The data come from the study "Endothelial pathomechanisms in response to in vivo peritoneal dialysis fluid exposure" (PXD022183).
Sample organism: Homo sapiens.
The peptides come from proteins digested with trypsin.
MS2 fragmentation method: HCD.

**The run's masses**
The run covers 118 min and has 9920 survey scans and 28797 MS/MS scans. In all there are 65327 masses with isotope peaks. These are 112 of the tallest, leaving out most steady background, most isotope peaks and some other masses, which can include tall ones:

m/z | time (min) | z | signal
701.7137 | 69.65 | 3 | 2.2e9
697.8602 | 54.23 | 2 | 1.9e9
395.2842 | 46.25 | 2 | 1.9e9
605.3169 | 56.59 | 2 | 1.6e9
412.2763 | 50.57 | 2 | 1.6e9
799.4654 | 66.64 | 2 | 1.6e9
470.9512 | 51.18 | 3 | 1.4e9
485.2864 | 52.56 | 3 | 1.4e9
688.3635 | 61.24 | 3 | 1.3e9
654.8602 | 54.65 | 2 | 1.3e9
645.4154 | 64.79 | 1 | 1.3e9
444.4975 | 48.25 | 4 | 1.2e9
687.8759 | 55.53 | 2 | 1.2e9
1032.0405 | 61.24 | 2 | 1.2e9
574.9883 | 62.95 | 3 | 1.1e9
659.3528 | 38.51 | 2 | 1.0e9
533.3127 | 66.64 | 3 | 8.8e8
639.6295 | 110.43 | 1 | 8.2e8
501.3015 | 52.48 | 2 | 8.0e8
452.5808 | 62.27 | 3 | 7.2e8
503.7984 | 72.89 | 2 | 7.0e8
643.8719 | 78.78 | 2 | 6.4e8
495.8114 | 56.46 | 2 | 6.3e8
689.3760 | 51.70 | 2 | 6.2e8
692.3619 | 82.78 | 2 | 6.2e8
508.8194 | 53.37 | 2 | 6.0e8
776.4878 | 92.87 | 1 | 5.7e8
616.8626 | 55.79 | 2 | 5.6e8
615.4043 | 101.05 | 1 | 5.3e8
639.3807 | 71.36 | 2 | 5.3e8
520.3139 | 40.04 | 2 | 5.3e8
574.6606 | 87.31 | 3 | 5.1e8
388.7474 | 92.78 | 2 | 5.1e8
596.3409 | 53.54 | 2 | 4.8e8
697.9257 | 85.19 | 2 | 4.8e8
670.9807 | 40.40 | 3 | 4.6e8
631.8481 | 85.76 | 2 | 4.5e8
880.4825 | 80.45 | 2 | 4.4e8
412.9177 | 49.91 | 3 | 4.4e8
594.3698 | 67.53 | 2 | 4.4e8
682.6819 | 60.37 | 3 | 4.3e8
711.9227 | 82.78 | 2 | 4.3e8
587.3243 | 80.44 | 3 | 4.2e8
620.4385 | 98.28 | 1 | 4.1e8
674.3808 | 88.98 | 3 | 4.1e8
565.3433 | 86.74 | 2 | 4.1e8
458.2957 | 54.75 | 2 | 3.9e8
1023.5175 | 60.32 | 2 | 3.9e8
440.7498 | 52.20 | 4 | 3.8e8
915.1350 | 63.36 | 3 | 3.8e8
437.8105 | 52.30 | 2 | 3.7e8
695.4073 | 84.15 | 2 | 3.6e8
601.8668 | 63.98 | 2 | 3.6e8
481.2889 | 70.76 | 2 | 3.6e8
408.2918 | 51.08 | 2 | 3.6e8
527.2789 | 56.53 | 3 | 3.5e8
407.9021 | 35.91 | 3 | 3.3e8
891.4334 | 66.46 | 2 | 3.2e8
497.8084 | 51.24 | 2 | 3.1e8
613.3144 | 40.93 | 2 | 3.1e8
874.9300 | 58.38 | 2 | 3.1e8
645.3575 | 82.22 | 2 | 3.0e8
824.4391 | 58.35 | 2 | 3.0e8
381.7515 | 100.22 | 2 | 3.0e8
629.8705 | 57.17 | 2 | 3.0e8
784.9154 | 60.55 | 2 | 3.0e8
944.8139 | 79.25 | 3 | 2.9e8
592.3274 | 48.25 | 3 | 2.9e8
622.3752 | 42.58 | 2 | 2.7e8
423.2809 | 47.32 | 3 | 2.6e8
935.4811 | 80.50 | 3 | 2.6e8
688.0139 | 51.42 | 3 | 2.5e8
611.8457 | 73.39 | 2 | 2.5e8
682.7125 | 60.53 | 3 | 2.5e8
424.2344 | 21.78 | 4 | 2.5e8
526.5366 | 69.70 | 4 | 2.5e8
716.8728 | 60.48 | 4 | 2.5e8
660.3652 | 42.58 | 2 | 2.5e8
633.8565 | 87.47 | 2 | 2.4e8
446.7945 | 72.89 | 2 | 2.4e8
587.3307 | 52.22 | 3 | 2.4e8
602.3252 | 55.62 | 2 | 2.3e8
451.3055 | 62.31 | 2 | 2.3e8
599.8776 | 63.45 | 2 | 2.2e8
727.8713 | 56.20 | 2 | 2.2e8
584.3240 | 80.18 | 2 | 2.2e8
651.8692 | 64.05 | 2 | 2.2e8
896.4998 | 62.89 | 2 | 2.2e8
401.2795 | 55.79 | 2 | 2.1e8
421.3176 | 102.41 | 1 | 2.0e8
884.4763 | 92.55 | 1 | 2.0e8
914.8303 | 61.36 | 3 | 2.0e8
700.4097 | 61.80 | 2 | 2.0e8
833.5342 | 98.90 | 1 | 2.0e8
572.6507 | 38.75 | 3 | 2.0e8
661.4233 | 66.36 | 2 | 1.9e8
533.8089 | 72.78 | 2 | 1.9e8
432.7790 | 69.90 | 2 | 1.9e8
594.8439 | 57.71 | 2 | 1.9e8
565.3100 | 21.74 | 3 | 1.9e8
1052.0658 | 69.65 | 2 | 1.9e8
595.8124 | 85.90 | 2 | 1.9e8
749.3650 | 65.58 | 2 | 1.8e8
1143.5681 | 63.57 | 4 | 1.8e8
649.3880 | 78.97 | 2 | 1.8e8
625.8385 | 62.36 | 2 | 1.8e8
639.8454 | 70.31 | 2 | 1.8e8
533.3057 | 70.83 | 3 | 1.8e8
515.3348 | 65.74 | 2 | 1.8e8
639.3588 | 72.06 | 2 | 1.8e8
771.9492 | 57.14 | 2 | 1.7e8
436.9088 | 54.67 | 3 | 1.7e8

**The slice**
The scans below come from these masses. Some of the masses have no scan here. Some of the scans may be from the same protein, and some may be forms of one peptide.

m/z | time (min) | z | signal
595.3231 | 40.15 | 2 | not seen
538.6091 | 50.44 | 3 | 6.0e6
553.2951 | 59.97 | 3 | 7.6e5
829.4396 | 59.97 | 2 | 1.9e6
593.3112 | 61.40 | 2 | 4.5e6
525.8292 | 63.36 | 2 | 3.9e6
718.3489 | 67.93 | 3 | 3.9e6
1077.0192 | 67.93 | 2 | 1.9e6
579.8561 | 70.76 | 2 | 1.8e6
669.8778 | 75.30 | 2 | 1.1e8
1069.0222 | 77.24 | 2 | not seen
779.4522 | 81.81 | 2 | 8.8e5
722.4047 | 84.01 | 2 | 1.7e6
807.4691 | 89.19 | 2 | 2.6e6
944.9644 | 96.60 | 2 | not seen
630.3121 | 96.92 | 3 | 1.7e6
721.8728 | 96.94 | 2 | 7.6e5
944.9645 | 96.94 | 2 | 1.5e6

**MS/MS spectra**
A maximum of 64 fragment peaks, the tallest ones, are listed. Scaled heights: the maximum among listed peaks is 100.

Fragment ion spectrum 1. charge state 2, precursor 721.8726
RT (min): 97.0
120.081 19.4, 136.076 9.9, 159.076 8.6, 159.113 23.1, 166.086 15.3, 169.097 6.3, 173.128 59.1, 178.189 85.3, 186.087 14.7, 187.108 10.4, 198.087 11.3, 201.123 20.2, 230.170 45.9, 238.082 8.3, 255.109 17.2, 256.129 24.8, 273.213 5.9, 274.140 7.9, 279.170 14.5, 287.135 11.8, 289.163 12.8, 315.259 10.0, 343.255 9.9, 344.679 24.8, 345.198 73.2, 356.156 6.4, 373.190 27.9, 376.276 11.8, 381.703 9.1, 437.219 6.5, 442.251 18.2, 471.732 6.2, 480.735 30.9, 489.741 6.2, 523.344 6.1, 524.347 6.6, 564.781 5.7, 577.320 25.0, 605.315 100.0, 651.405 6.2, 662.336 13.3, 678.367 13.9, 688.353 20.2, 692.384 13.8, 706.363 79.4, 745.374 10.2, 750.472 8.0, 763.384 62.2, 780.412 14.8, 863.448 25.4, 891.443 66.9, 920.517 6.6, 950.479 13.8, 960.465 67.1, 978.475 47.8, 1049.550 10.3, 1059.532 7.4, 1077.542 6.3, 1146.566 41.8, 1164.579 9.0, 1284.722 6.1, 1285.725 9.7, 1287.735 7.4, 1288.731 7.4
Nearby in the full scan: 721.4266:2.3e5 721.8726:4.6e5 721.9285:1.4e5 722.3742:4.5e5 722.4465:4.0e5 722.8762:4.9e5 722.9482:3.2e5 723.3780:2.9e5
Best candidate: [TMT6plex]-DPYTGQSVSLF - 99%
Annotated peaks: 120.081 -> imm. F; 136.076 -> imm. Y; 159.076 -> int(TG); 159.113 -> int(SV-CO); 166.086 -> y1; 169.097 -> int(SV-H2O); 173.128 -> int(SL-CO); 186.087 -> int(GQ); 187.108 -> int(SV); 201.123 -> int(SL); 230.170 -> whole tag; 256.129 -> int(SVS-H2O); 274.140 -> int(SVS); 279.170 -> y2; 287.135 -> int(TGQ); 345.198 -> b1; 442.251 -> b2; 577.320 -> a3; 605.315 -> b3; 678.367 -> a4; 688.353 -> b4-H2O; 706.363 -> b4; 745.374 -> b5-H2O; 763.384 -> b5; 863.448 -> a6; 891.443 -> b6; 950.479 -> a7; 960.465 -> b7-H2O; 978.475 -> b7; 1049.550 -> a8; 1059.532 -> b8-H2O; 1077.542 -> b8; 1146.566 -> b9-H2O; 1164.579 -> b9

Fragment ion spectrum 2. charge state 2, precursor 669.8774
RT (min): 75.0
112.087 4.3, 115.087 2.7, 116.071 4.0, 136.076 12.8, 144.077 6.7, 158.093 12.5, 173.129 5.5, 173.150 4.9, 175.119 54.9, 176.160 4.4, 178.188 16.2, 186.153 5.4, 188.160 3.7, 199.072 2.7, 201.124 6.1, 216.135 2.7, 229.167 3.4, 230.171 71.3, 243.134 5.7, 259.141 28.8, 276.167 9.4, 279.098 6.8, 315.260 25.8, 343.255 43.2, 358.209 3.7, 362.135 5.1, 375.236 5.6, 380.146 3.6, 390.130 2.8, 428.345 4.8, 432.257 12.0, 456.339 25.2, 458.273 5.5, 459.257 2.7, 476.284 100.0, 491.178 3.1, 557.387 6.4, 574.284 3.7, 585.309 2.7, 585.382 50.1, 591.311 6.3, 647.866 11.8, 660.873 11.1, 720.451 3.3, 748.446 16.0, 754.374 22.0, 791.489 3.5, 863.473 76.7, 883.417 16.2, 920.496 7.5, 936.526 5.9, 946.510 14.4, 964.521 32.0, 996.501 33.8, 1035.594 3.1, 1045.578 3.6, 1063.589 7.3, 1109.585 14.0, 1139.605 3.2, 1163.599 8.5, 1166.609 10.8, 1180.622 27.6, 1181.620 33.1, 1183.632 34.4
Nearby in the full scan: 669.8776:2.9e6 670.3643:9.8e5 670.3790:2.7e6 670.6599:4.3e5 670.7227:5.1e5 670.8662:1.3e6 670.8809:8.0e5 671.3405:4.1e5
Best candidate: [TMT6plex]-LLEYDTVTR - 99%
Annotated peaks: 112.087 -> imm. R-NH3; 136.076 -> imm. Y; 158.093 -> y1-NH3; 173.129 -> int(TV-CO); 175.119 -> y1; 201.124 -> int(TV); 230.171 -> whole tag; 243.134 -> int(LE); 259.141 -> y2-NH3; 276.167 -> y2; 279.098 -> int(YD); 315.260 -> a1; 343.255 -> b1; 358.209 -> y3-NH3; 362.135 -> int(YDT-H2O); 375.236 -> y3; 380.146 -> int(YDT); 428.345 -> a2; 456.339 -> b2; 458.273 -> y4-H2O; 459.257 -> y4-NH3; 476.284 -> y4; 557.387 -> a3; 574.284 -> y5-NH3; 585.382 -> b3; 591.311 -> y5; 660.873 -> parent-H2O++; 720.451 -> a4; 748.446 -> b4; 754.374 -> y6; 863.473 -> b5; 883.417 -> y7; 936.526 -> a6; 946.510 -> b6-H2O; 964.521 -> b6; 996.501 -> y8; 1035.594 -> a7; 1045.578 -> b7-H2O; 1063.589 -> b7

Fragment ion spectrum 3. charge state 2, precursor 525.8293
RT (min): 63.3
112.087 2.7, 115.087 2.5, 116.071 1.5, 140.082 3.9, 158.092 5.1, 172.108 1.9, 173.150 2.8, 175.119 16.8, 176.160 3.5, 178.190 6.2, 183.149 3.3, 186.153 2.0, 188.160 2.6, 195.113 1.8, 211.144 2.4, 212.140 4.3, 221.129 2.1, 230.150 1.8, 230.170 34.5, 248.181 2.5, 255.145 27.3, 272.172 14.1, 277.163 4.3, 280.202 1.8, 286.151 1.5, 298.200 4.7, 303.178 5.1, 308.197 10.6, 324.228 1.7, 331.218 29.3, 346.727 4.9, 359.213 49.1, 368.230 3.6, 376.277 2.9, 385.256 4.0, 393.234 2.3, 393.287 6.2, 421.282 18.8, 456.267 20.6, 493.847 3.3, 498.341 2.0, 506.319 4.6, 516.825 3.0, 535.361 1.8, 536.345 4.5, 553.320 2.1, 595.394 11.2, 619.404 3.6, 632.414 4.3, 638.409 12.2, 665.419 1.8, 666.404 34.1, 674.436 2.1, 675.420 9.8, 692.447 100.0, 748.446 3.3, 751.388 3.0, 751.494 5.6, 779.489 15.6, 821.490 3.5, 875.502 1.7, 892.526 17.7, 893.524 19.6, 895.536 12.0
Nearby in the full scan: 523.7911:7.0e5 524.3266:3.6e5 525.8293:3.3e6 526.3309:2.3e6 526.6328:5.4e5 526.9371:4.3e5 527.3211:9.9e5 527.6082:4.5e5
Best candidate: [TMT6plex]-EPPILPR - 99%
Annotated peaks: 112.087 -> imm. R-NH3; 158.092 -> y1-NH3; 175.119 -> y1; 183.149 -> int(PI-CO); 195.113 -> int(PP); 211.144 -> int(PI); 230.170 -> whole tag; 255.145 -> y2-NH3; 272.172 -> y2; 298.200 -> y5++; 308.197 -> int(PPI); 324.228 -> int(PIL); 331.218 -> a1; 346.727 -> y6++; 359.213 -> b1; 368.230 -> y3-NH3; 385.256 -> y3; 421.282 -> int(PPIL); 456.267 -> b2; 498.341 -> y4; 516.825 -> parent-H2O++; 553.320 -> b3; 595.394 -> y5; 638.409 -> a4; 666.404 -> b4; 675.420 -> y6-NH3; 692.447 -> y6; 751.494 -> a5; 779.489 -> b5

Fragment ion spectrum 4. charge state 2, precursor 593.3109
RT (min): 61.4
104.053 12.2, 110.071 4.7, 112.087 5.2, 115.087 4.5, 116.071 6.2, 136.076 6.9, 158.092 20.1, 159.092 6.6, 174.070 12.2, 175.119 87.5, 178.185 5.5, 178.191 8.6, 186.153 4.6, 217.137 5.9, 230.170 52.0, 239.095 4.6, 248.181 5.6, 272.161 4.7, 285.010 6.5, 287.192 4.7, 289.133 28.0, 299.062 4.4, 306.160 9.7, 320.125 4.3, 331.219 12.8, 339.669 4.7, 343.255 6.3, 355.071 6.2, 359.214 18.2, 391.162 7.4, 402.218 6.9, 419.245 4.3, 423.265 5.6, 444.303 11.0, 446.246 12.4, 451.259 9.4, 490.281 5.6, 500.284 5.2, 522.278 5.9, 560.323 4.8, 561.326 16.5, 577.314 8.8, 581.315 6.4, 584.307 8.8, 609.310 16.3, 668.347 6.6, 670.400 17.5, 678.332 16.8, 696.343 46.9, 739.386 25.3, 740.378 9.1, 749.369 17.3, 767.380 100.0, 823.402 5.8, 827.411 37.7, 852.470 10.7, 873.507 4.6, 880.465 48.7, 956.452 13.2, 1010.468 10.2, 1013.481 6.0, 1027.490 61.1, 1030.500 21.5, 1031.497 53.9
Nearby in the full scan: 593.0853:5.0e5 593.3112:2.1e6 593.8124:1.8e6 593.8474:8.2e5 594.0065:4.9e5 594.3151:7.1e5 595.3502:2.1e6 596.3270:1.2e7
Best candidate: [TMT6plex]-ESYSALMR - 99%
Annotated peaks: 104.053 -> imm. M; 112.087 -> imm. R-NH3; 136.076 -> imm. Y; 158.092 -> y1-NH3; 175.119 -> y1; 230.170 -> whole tag; 272.161 -> int(SAL); 289.133 -> y2-NH3; 306.160 -> y2; 331.219 -> a1; 359.214 -> b1; 402.218 -> y3-NH3; 419.245 -> y3; 446.246 -> b2; 490.281 -> y4; 577.314 -> y5; 581.315 -> a3; 584.307 -> parent-H2O++; 609.310 -> b3; 668.347 -> a4; 678.332 -> b4-H2O; 696.343 -> b4; 739.386 -> a5; 740.378 -> y6; 749.369 -> b5-H2O; 767.380 -> b5; 827.411 -> y7; 852.470 -> a6; 880.465 -> b6

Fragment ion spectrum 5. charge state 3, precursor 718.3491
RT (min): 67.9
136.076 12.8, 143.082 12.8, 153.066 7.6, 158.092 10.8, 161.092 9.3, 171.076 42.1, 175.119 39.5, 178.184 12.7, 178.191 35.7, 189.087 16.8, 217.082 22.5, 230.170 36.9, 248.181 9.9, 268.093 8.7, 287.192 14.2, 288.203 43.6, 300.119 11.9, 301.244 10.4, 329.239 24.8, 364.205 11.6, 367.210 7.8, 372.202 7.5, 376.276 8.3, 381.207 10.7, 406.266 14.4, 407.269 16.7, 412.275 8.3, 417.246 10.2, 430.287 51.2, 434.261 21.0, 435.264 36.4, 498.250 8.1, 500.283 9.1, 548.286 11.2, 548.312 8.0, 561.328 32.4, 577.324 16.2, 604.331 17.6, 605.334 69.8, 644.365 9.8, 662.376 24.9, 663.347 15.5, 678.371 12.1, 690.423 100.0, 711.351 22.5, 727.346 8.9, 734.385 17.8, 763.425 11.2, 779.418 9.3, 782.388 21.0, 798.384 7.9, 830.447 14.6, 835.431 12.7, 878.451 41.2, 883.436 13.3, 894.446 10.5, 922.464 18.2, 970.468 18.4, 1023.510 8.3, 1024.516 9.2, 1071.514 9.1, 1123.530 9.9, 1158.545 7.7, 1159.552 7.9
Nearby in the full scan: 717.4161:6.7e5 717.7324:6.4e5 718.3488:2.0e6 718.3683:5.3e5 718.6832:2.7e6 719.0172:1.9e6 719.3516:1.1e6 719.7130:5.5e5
Best candidate: [TMT6plex]-VTM[Oxidation]TTDTSTSTAYMELR - 99%
Annotated peaks: 136.076 -> imm. Y; 158.092 -> y1-NH3; 175.119 -> y1; 230.170 -> whole tag; 288.203 -> y2; 301.244 -> a1; 329.239 -> b1; 412.275 -> b2-H2O; 417.246 -> y3; 430.287 -> b2; 548.286 -> y4; 577.324 -> b3; 678.371 -> b4; 711.351 -> y5; 779.418 -> b5; 782.388 -> y6; 830.447 -> b6-CH4SO; 883.436 -> y7; 894.446 -> b6; 970.468 -> y8; 1071.514 -> y9; 1158.545 -> y10; 1159.552 -> y10 M+1

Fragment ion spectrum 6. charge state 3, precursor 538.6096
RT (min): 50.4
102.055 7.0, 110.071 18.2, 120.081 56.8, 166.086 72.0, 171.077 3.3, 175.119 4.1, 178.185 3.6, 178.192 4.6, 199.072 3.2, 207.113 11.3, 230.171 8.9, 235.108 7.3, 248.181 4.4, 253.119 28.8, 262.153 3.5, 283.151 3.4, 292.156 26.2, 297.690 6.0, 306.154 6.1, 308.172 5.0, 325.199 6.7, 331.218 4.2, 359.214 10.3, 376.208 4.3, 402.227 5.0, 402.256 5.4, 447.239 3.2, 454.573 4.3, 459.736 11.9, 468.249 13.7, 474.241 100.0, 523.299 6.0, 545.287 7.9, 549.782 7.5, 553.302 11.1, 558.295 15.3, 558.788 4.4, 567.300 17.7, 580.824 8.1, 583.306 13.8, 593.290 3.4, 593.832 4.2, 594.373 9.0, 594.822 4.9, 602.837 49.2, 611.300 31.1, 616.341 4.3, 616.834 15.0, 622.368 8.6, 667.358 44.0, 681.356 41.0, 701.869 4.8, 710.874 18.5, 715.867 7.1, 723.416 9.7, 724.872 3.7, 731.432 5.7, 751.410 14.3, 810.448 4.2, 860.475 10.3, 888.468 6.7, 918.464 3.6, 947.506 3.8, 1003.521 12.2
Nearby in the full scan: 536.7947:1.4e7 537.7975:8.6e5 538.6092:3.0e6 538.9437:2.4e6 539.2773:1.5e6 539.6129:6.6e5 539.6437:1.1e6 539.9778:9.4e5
Best candidate: [TMT6plex]-EDHPARPTVESF - 99%
Annotated peaks: 102.055 -> imm. E; 110.071 -> imm. H; 120.081 -> imm. F; 166.086 -> y1; 230.171 -> whole tag; 235.108 -> y2-H2O; 253.119 -> y2; 306.154 -> b3++; 325.199 -> int(PAR); 331.218 -> a1; 359.214 -> b1; 459.736 -> b6-NH3++; 468.249 -> b6++; 474.241 -> b2; 523.299 -> int(PARPT); 558.295 -> b8-H2O++; 558.788 -> b8-NH3++; 567.300 -> b8++; 583.306 -> a3; 593.290 -> b3-H2O; 611.300 -> b3; 616.834 -> b9++; 622.368 -> int(PARPTV); 681.356 -> b10++; 715.867 -> b11-H2O++; 724.872 -> b11++; 918.464 -> b6-NH3; 1003.521 -> y9

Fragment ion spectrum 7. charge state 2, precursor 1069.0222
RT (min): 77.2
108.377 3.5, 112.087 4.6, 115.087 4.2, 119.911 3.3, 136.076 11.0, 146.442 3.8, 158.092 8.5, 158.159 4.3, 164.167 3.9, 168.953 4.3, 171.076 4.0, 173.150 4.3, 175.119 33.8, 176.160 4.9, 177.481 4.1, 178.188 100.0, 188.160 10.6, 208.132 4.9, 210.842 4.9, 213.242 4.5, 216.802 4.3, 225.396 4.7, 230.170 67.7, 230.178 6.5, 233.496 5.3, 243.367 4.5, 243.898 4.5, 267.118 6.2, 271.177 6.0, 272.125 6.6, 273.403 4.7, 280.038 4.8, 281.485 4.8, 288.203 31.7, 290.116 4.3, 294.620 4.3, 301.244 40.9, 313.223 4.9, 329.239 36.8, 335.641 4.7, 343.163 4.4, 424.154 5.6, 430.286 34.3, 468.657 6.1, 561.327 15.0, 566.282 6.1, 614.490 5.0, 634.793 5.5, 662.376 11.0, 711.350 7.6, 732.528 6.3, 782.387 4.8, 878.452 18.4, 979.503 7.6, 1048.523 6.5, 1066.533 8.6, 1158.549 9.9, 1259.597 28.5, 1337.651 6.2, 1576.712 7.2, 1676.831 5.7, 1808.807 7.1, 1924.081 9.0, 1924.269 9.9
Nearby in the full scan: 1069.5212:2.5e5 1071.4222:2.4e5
Against scan 5, this peptide measures about 16.00 Da lighter. Shared peaks include scan 5's b1, b2, y1, y2, y5, y6 and y10. Shifted by that mass: scan 5's b3 to 561.327, b4 to 662.376, b6 to 878.452.
Best candidate: [TMT6plex]-VTMTTDTSTSTAYMELR - 99%
Annotated peaks: 112.087 -> imm. R-NH3; 136.076 -> imm. Y; 158.092 -> y1-NH3; 175.119 -> y1; 230.170 -> whole tag; 271.177 -> y2-NH3; 288.203 -> y2; 301.244 -> a1; 329.239 -> b1; 424.154 -> int(YME); 430.286 -> b2; 561.327 -> b3; 662.376 -> b4; 711.350 -> y5; 782.387 -> y6; 878.452 -> b6; 979.503 -> b7; 1048.523 -> b8-H2O; 1066.533 -> b8; 1158.549 -> y10; 1259.597 -> y11; 1337.651 -> b11-H2O; 1576.712 -> y14; 1808.807 -> y16

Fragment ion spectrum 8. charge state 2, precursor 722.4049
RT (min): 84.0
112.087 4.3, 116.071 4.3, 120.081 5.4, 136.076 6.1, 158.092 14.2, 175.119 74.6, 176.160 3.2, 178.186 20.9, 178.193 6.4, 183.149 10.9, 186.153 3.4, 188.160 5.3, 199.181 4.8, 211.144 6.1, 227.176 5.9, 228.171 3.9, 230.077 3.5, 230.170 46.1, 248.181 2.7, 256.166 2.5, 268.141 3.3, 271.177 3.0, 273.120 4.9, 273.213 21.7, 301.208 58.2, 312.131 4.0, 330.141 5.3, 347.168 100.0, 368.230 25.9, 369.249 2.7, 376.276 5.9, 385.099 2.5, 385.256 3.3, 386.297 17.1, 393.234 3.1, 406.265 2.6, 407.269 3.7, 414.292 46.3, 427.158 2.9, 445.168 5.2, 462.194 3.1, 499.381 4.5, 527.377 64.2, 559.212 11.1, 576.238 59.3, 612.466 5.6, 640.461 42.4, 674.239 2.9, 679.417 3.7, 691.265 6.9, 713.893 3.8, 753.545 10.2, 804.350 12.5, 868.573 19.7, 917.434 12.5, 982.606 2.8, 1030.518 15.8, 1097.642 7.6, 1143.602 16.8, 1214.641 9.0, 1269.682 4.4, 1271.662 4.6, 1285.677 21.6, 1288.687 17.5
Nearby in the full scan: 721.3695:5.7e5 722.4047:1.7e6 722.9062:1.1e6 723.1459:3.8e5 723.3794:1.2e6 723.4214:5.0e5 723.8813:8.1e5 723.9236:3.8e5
Best candidate: [TMT6plex]-AILILDNDGDR - 99%
Annotated peaks: 112.087 -> imm. R-NH3; 158.092 -> y1-NH3; 175.119 -> y1; 199.181 -> int(IL-CO); 227.176 -> int(IL); 230.077 -> int(DN); 230.170 -> whole tag; 273.120 -> y2-NH3; 273.213 -> a1; 301.208 -> b1; 330.141 -> y3-NH3; 347.168 -> y3; 386.297 -> a2; 414.292 -> b2; 445.168 -> y4-NH3; 462.194 -> y4; 499.381 -> a3; 527.377 -> b3; 559.212 -> y5-NH3; 576.238 -> y5; 612.466 -> a4; 640.461 -> b4; 674.239 -> y6-NH3; 691.265 -> y6; 713.893 -> parent-NH3++; 753.545 -> b5; 804.350 -> y7; 868.573 -> b6; 917.434 -> y8; 982.606 -> b7; 1030.518 -> y9; 1097.642 -> b8; 1143.602 -> y10; 1269.682 -> b10

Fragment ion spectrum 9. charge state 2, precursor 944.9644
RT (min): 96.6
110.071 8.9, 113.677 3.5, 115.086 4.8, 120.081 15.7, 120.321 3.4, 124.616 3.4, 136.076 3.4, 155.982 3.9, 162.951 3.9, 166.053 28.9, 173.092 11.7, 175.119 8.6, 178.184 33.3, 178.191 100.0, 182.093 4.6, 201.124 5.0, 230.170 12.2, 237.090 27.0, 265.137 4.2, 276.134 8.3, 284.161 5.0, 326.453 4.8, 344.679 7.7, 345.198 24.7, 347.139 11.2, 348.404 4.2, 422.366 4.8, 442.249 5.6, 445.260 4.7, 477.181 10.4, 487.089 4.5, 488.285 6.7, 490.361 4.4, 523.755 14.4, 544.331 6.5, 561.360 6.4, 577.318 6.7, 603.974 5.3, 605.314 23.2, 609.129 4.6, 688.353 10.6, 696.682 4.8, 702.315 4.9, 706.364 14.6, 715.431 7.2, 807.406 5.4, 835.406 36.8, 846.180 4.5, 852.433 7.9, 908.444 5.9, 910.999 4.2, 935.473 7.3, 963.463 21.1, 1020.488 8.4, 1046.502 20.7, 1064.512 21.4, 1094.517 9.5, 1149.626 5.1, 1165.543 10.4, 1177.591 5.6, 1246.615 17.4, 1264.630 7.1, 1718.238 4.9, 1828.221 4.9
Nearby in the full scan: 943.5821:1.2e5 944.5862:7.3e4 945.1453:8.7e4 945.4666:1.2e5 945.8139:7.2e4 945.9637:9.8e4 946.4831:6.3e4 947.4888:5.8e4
Best candidate: [TMT6plex]-DPYTEQTISLFQAM[Oxidation] - 99%
Annotated peaks: 120.081 -> imm. F; 136.076 -> imm. Y; 166.053 -> y1; 173.092 -> y2-CH4SO; 201.124 -> int(IS); 230.170 -> whole tag; 237.090 -> y2; 276.134 -> int(FQ); 345.198 -> b1; 347.139 -> y3-H2O; 442.249 -> b2; 577.318 -> a3; 605.314 -> b3; 688.353 -> b4-H2O; 706.364 -> b4; 807.406 -> y7-H2O; 835.406 -> b5; 935.473 -> a6; 963.463 -> b6; 1046.502 -> b7-H2O; 1064.512 -> b7; 1177.591 -> b8; 1246.615 -> b9-H2O; 1264.630 -> b9

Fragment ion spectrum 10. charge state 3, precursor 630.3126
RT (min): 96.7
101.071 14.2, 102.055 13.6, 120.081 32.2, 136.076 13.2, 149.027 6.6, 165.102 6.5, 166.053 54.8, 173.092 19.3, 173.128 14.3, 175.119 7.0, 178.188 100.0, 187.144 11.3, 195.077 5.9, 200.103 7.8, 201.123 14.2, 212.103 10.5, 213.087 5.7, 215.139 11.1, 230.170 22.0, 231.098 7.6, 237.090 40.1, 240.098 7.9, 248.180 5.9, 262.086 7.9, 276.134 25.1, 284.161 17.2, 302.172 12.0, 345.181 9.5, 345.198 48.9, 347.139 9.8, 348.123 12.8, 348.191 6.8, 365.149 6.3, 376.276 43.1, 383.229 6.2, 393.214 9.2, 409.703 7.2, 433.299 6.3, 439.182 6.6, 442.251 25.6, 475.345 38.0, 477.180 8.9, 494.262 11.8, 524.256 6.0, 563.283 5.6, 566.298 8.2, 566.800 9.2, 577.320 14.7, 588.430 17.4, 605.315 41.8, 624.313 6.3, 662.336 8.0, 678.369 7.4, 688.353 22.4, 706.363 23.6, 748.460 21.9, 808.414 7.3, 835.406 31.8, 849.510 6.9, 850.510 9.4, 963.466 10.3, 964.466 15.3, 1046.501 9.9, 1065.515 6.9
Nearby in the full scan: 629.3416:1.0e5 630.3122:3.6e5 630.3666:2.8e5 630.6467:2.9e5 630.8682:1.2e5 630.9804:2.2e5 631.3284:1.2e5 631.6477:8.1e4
Same neutral mass as scan 9, in a different charge state and at about the same time. The peaks in common include that scan's b1, b2, b3, b4, b5, b6, y1 and y2.
Best candidate: [TMT6plex]-DPYTEQTISLFQAM[Oxidation] - 99%
Annotated peaks: 101.071 -> imm. Q; 102.055 -> imm. E; 120.081 -> imm. F; 136.076 -> imm. Y; 166.053 -> y1; 173.092 -> y2-CH4SO; 230.170 -> whole tag; 237.090 -> y2; 284.161 -> int(TIS-H2O); 302.172 -> int(TIS); 345.198 -> b1; 347.139 -> y3-H2O; 348.123 -> y3-NH3; 348.191 -> int(SLF); 365.149 -> y3; 442.251 -> b2; 577.320 -> a3; 605.315 -> b3; 624.313 -> parent-H2O+++; 678.369 -> a4; 688.353 -> b4-H2O; 706.363 -> b4; 835.406 -> b5; 963.466 -> b6; 1046.501 -> b7-H2O

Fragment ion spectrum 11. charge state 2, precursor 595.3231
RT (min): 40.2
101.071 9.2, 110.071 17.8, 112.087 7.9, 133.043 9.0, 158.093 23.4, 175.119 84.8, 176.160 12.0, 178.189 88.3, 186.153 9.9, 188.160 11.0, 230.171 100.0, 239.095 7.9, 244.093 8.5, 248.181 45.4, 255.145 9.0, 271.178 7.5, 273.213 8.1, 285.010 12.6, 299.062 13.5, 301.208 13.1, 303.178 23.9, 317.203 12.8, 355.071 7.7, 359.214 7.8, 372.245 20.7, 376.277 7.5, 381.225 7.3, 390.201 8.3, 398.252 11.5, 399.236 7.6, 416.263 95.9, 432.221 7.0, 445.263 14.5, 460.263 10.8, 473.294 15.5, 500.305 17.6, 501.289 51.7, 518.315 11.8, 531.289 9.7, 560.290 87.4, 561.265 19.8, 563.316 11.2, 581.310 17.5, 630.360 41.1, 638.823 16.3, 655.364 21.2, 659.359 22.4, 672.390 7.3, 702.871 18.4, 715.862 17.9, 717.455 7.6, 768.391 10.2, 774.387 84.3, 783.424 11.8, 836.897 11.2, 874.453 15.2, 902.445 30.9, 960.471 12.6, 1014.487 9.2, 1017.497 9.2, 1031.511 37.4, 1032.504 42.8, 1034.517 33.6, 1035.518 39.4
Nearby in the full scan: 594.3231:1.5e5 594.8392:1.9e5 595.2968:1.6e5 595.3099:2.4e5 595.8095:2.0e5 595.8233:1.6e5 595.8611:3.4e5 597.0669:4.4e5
Best candidate: [TMT6plex]-SQDVDQLR - 99%
Annotated peaks: 101.071 -> imm. Q; 112.087 -> imm. R-NH3; 158.093 -> y1-NH3; 175.119 -> y1; 230.171 -> whole tag; 271.178 -> y2-NH3; 317.203 -> b1; 398.252 -> y3-H2O; 399.236 -> y3-NH3; 416.263 -> y3; 445.263 -> b2; 531.289 -> y4; 560.290 -> b3; 630.360 -> y5; 659.359 -> b4; 774.387 -> b5; 874.453 -> a6; 902.445 -> b6

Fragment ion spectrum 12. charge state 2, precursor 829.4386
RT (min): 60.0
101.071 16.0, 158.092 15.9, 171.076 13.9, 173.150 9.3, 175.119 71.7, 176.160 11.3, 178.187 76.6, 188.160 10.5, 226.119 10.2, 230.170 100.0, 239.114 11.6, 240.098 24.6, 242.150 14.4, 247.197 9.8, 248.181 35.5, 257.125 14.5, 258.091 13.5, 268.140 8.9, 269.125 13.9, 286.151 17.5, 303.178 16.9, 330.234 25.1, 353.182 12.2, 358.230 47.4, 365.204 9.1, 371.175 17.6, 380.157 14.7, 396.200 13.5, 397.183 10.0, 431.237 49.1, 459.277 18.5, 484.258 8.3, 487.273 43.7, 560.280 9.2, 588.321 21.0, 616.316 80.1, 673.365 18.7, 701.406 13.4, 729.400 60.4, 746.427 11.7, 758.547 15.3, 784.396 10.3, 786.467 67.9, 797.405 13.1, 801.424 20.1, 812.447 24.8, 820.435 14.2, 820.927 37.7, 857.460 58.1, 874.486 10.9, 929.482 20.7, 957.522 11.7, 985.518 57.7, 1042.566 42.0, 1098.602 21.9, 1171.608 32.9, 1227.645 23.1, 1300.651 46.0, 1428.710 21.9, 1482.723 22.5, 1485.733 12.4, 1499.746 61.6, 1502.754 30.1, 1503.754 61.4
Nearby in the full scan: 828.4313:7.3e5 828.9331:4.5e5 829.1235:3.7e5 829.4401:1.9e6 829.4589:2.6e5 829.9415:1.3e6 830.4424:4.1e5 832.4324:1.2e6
Best candidate: [TMT6plex]-QEELQQLEQQR - 99%
Annotated peaks: 101.071 -> imm. Q; 158.092 -> y1-NH3; 175.119 -> y1; 230.170 -> whole tag; 242.150 -> int(LQ); 257.125 -> int(QQ); 286.151 -> y2-NH3; 303.178 -> y2; 330.234 -> a1; 358.230 -> b1; 431.237 -> y3; 459.277 -> a2; 487.273 -> b2; 560.280 -> y4; 588.321 -> a3; 616.316 -> b3; 673.365 -> y5; 701.406 -> a4; 729.400 -> b4; 784.396 -> y6-NH3; 801.424 -> y6; 820.435 -> parent-H2O++; 820.927 -> parent-NH3++; 857.460 -> b5; 929.482 -> y7; 957.522 -> a6; 985.518 -> b6; 1042.566 -> y8; 1098.602 -> b7; 1171.608 -> y9; 1227.645 -> b8; 1300.651 -> y10

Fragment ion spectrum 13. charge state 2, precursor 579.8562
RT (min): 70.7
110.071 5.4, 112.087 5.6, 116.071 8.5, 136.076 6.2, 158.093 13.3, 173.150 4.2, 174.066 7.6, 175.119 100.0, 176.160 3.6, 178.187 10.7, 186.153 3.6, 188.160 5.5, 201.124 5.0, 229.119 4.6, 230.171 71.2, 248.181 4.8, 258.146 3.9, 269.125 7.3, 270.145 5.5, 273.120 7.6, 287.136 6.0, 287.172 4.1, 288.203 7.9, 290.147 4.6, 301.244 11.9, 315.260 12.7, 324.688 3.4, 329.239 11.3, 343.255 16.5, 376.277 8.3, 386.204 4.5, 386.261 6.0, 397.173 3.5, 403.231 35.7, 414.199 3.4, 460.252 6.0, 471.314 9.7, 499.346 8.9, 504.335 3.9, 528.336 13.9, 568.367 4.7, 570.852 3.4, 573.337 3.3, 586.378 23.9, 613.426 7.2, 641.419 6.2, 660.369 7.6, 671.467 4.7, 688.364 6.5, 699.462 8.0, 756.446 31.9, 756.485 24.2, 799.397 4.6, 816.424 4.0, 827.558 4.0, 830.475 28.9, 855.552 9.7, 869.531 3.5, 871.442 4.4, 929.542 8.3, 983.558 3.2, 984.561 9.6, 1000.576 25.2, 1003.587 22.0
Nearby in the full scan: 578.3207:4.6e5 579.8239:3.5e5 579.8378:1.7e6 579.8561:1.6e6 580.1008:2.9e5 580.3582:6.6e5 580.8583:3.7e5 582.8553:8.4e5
Best candidate: [TMT6plex]-VGLSIGVER - 99%
Annotated peaks: 112.087 -> imm. R-NH3; 158.093 -> y1-NH3; 175.119 -> y1; 201.124 -> int(LS); 229.119 -> int(VE); 230.171 -> whole tag; 258.146 -> int(GLS); 287.136 -> y2-NH3; 287.172 -> y5++; 301.244 -> a1; 329.239 -> b1; 386.204 -> y3-NH3; 386.261 -> b2; 403.231 -> y3; 460.252 -> y4; 499.346 -> b3; 568.367 -> b4-H2O; 570.852 -> parent-H2O++; 573.337 -> y5; 586.378 -> b4; 660.369 -> y6; 671.467 -> a5; 699.462 -> b5; 756.485 -> b6; 827.558 -> a7; 830.475 -> y8; 855.552 -> b7

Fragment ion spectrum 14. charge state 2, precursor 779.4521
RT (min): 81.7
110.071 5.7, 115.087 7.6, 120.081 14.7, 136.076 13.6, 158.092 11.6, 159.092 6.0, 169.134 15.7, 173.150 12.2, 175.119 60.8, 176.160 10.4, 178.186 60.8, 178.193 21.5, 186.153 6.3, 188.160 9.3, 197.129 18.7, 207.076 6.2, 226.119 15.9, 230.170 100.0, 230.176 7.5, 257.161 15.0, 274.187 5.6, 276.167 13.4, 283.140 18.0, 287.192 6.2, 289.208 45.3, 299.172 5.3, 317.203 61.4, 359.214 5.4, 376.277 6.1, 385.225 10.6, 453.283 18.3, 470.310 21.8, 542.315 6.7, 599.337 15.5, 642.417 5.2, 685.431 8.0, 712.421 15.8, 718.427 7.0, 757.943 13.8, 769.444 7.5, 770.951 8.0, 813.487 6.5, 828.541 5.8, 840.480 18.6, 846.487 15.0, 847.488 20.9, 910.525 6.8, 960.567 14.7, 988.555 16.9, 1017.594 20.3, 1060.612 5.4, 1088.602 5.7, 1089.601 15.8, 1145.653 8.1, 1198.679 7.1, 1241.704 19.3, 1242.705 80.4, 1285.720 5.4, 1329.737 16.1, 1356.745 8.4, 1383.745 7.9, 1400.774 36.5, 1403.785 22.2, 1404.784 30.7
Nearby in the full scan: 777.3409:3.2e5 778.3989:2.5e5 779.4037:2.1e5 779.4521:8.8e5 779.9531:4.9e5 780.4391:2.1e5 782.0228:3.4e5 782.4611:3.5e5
Best candidate: [TMT6plex]-SPQGLGAFTPVVR - 99%
Annotated peaks: 120.081 -> imm. F; 158.092 -> y1-NH3; 175.119 -> y1; 230.170 -> whole tag; 257.161 -> y2-NH3; 274.187 -> y2; 283.140 -> int(PQG); 289.208 -> a1; 299.172 -> int(QGL); 317.203 -> b1; 453.283 -> y4-NH3; 470.310 -> y4; 542.315 -> b3; 599.337 -> b4; 712.421 -> b5; 718.427 -> y6; 769.444 -> b6; 840.480 -> b7; 846.487 -> y8; 1088.602 -> b9; 1241.704 -> y12

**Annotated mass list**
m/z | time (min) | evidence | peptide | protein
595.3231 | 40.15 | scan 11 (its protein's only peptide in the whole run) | [TMT6plex]-SQDVDQLR | PDS5A (rests on one peptide)
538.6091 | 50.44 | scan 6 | [TMT6plex]-EDHPARPTVESF | PLEC
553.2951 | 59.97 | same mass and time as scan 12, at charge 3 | [TMT6plex]-QEELQQLEQQR | PLEC
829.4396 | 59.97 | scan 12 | [TMT6plex]-QEELQQLEQQR | PLEC
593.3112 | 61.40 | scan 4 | [TMT6plex]-ESYSALMR | PLEC
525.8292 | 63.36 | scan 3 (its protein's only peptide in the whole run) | [TMT6plex]-EPPILPR | NUDCD3 (rests on one peptide)
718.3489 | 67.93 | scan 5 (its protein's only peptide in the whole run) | [TMT6plex]-VTM[Oxidation]TTDTSTSTAYMELR | IGHV1-18 (rests on one peptide)
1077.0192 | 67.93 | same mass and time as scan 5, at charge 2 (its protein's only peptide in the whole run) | [TMT6plex]-VTM[Oxidation]TTDTSTSTAYMELR | IGHV1-18 (rests on one peptide)
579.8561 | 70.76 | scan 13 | [TMT6plex]-VGLSIGVER | HARS1 (or a close relative)
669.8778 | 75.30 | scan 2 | [TMT6plex]-LLEYDTVTR | APMAP
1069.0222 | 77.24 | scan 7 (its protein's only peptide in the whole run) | [TMT6plex]-VTMTTDTSTSTAYMELR | IGHV1-18 (rests on one peptide)
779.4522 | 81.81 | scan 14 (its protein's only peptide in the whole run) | [TMT6plex]-SPQGLGAFTPVVR | PTPRS (rests on one peptide)
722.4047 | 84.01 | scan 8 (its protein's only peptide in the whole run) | [TMT6plex]-AILILDNDGDR | COPZ1 (rests on one peptide)
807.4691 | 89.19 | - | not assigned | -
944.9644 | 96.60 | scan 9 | [TMT6plex]-DPYTEQTISLFQAM[Oxidation] | PLEC
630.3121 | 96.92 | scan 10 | [TMT6plex]-DPYTEQTISLFQAM[Oxidation] | PLEC
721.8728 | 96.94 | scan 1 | [TMT6plex]-DPYTGQSVSLF | PLEC
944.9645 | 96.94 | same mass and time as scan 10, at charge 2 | [TMT6plex]-DPYTEQTISLFQAM[Oxidation] | PLEC

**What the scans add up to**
- Scans 1, 4, 6, 9, 10 and 12: 5 peptides of Plectin (PLEC, Q15149). These scans cover residues 793-800, 822-833, 2707-2717, 3244-3254 and 3910-3923 of its 4684 residues.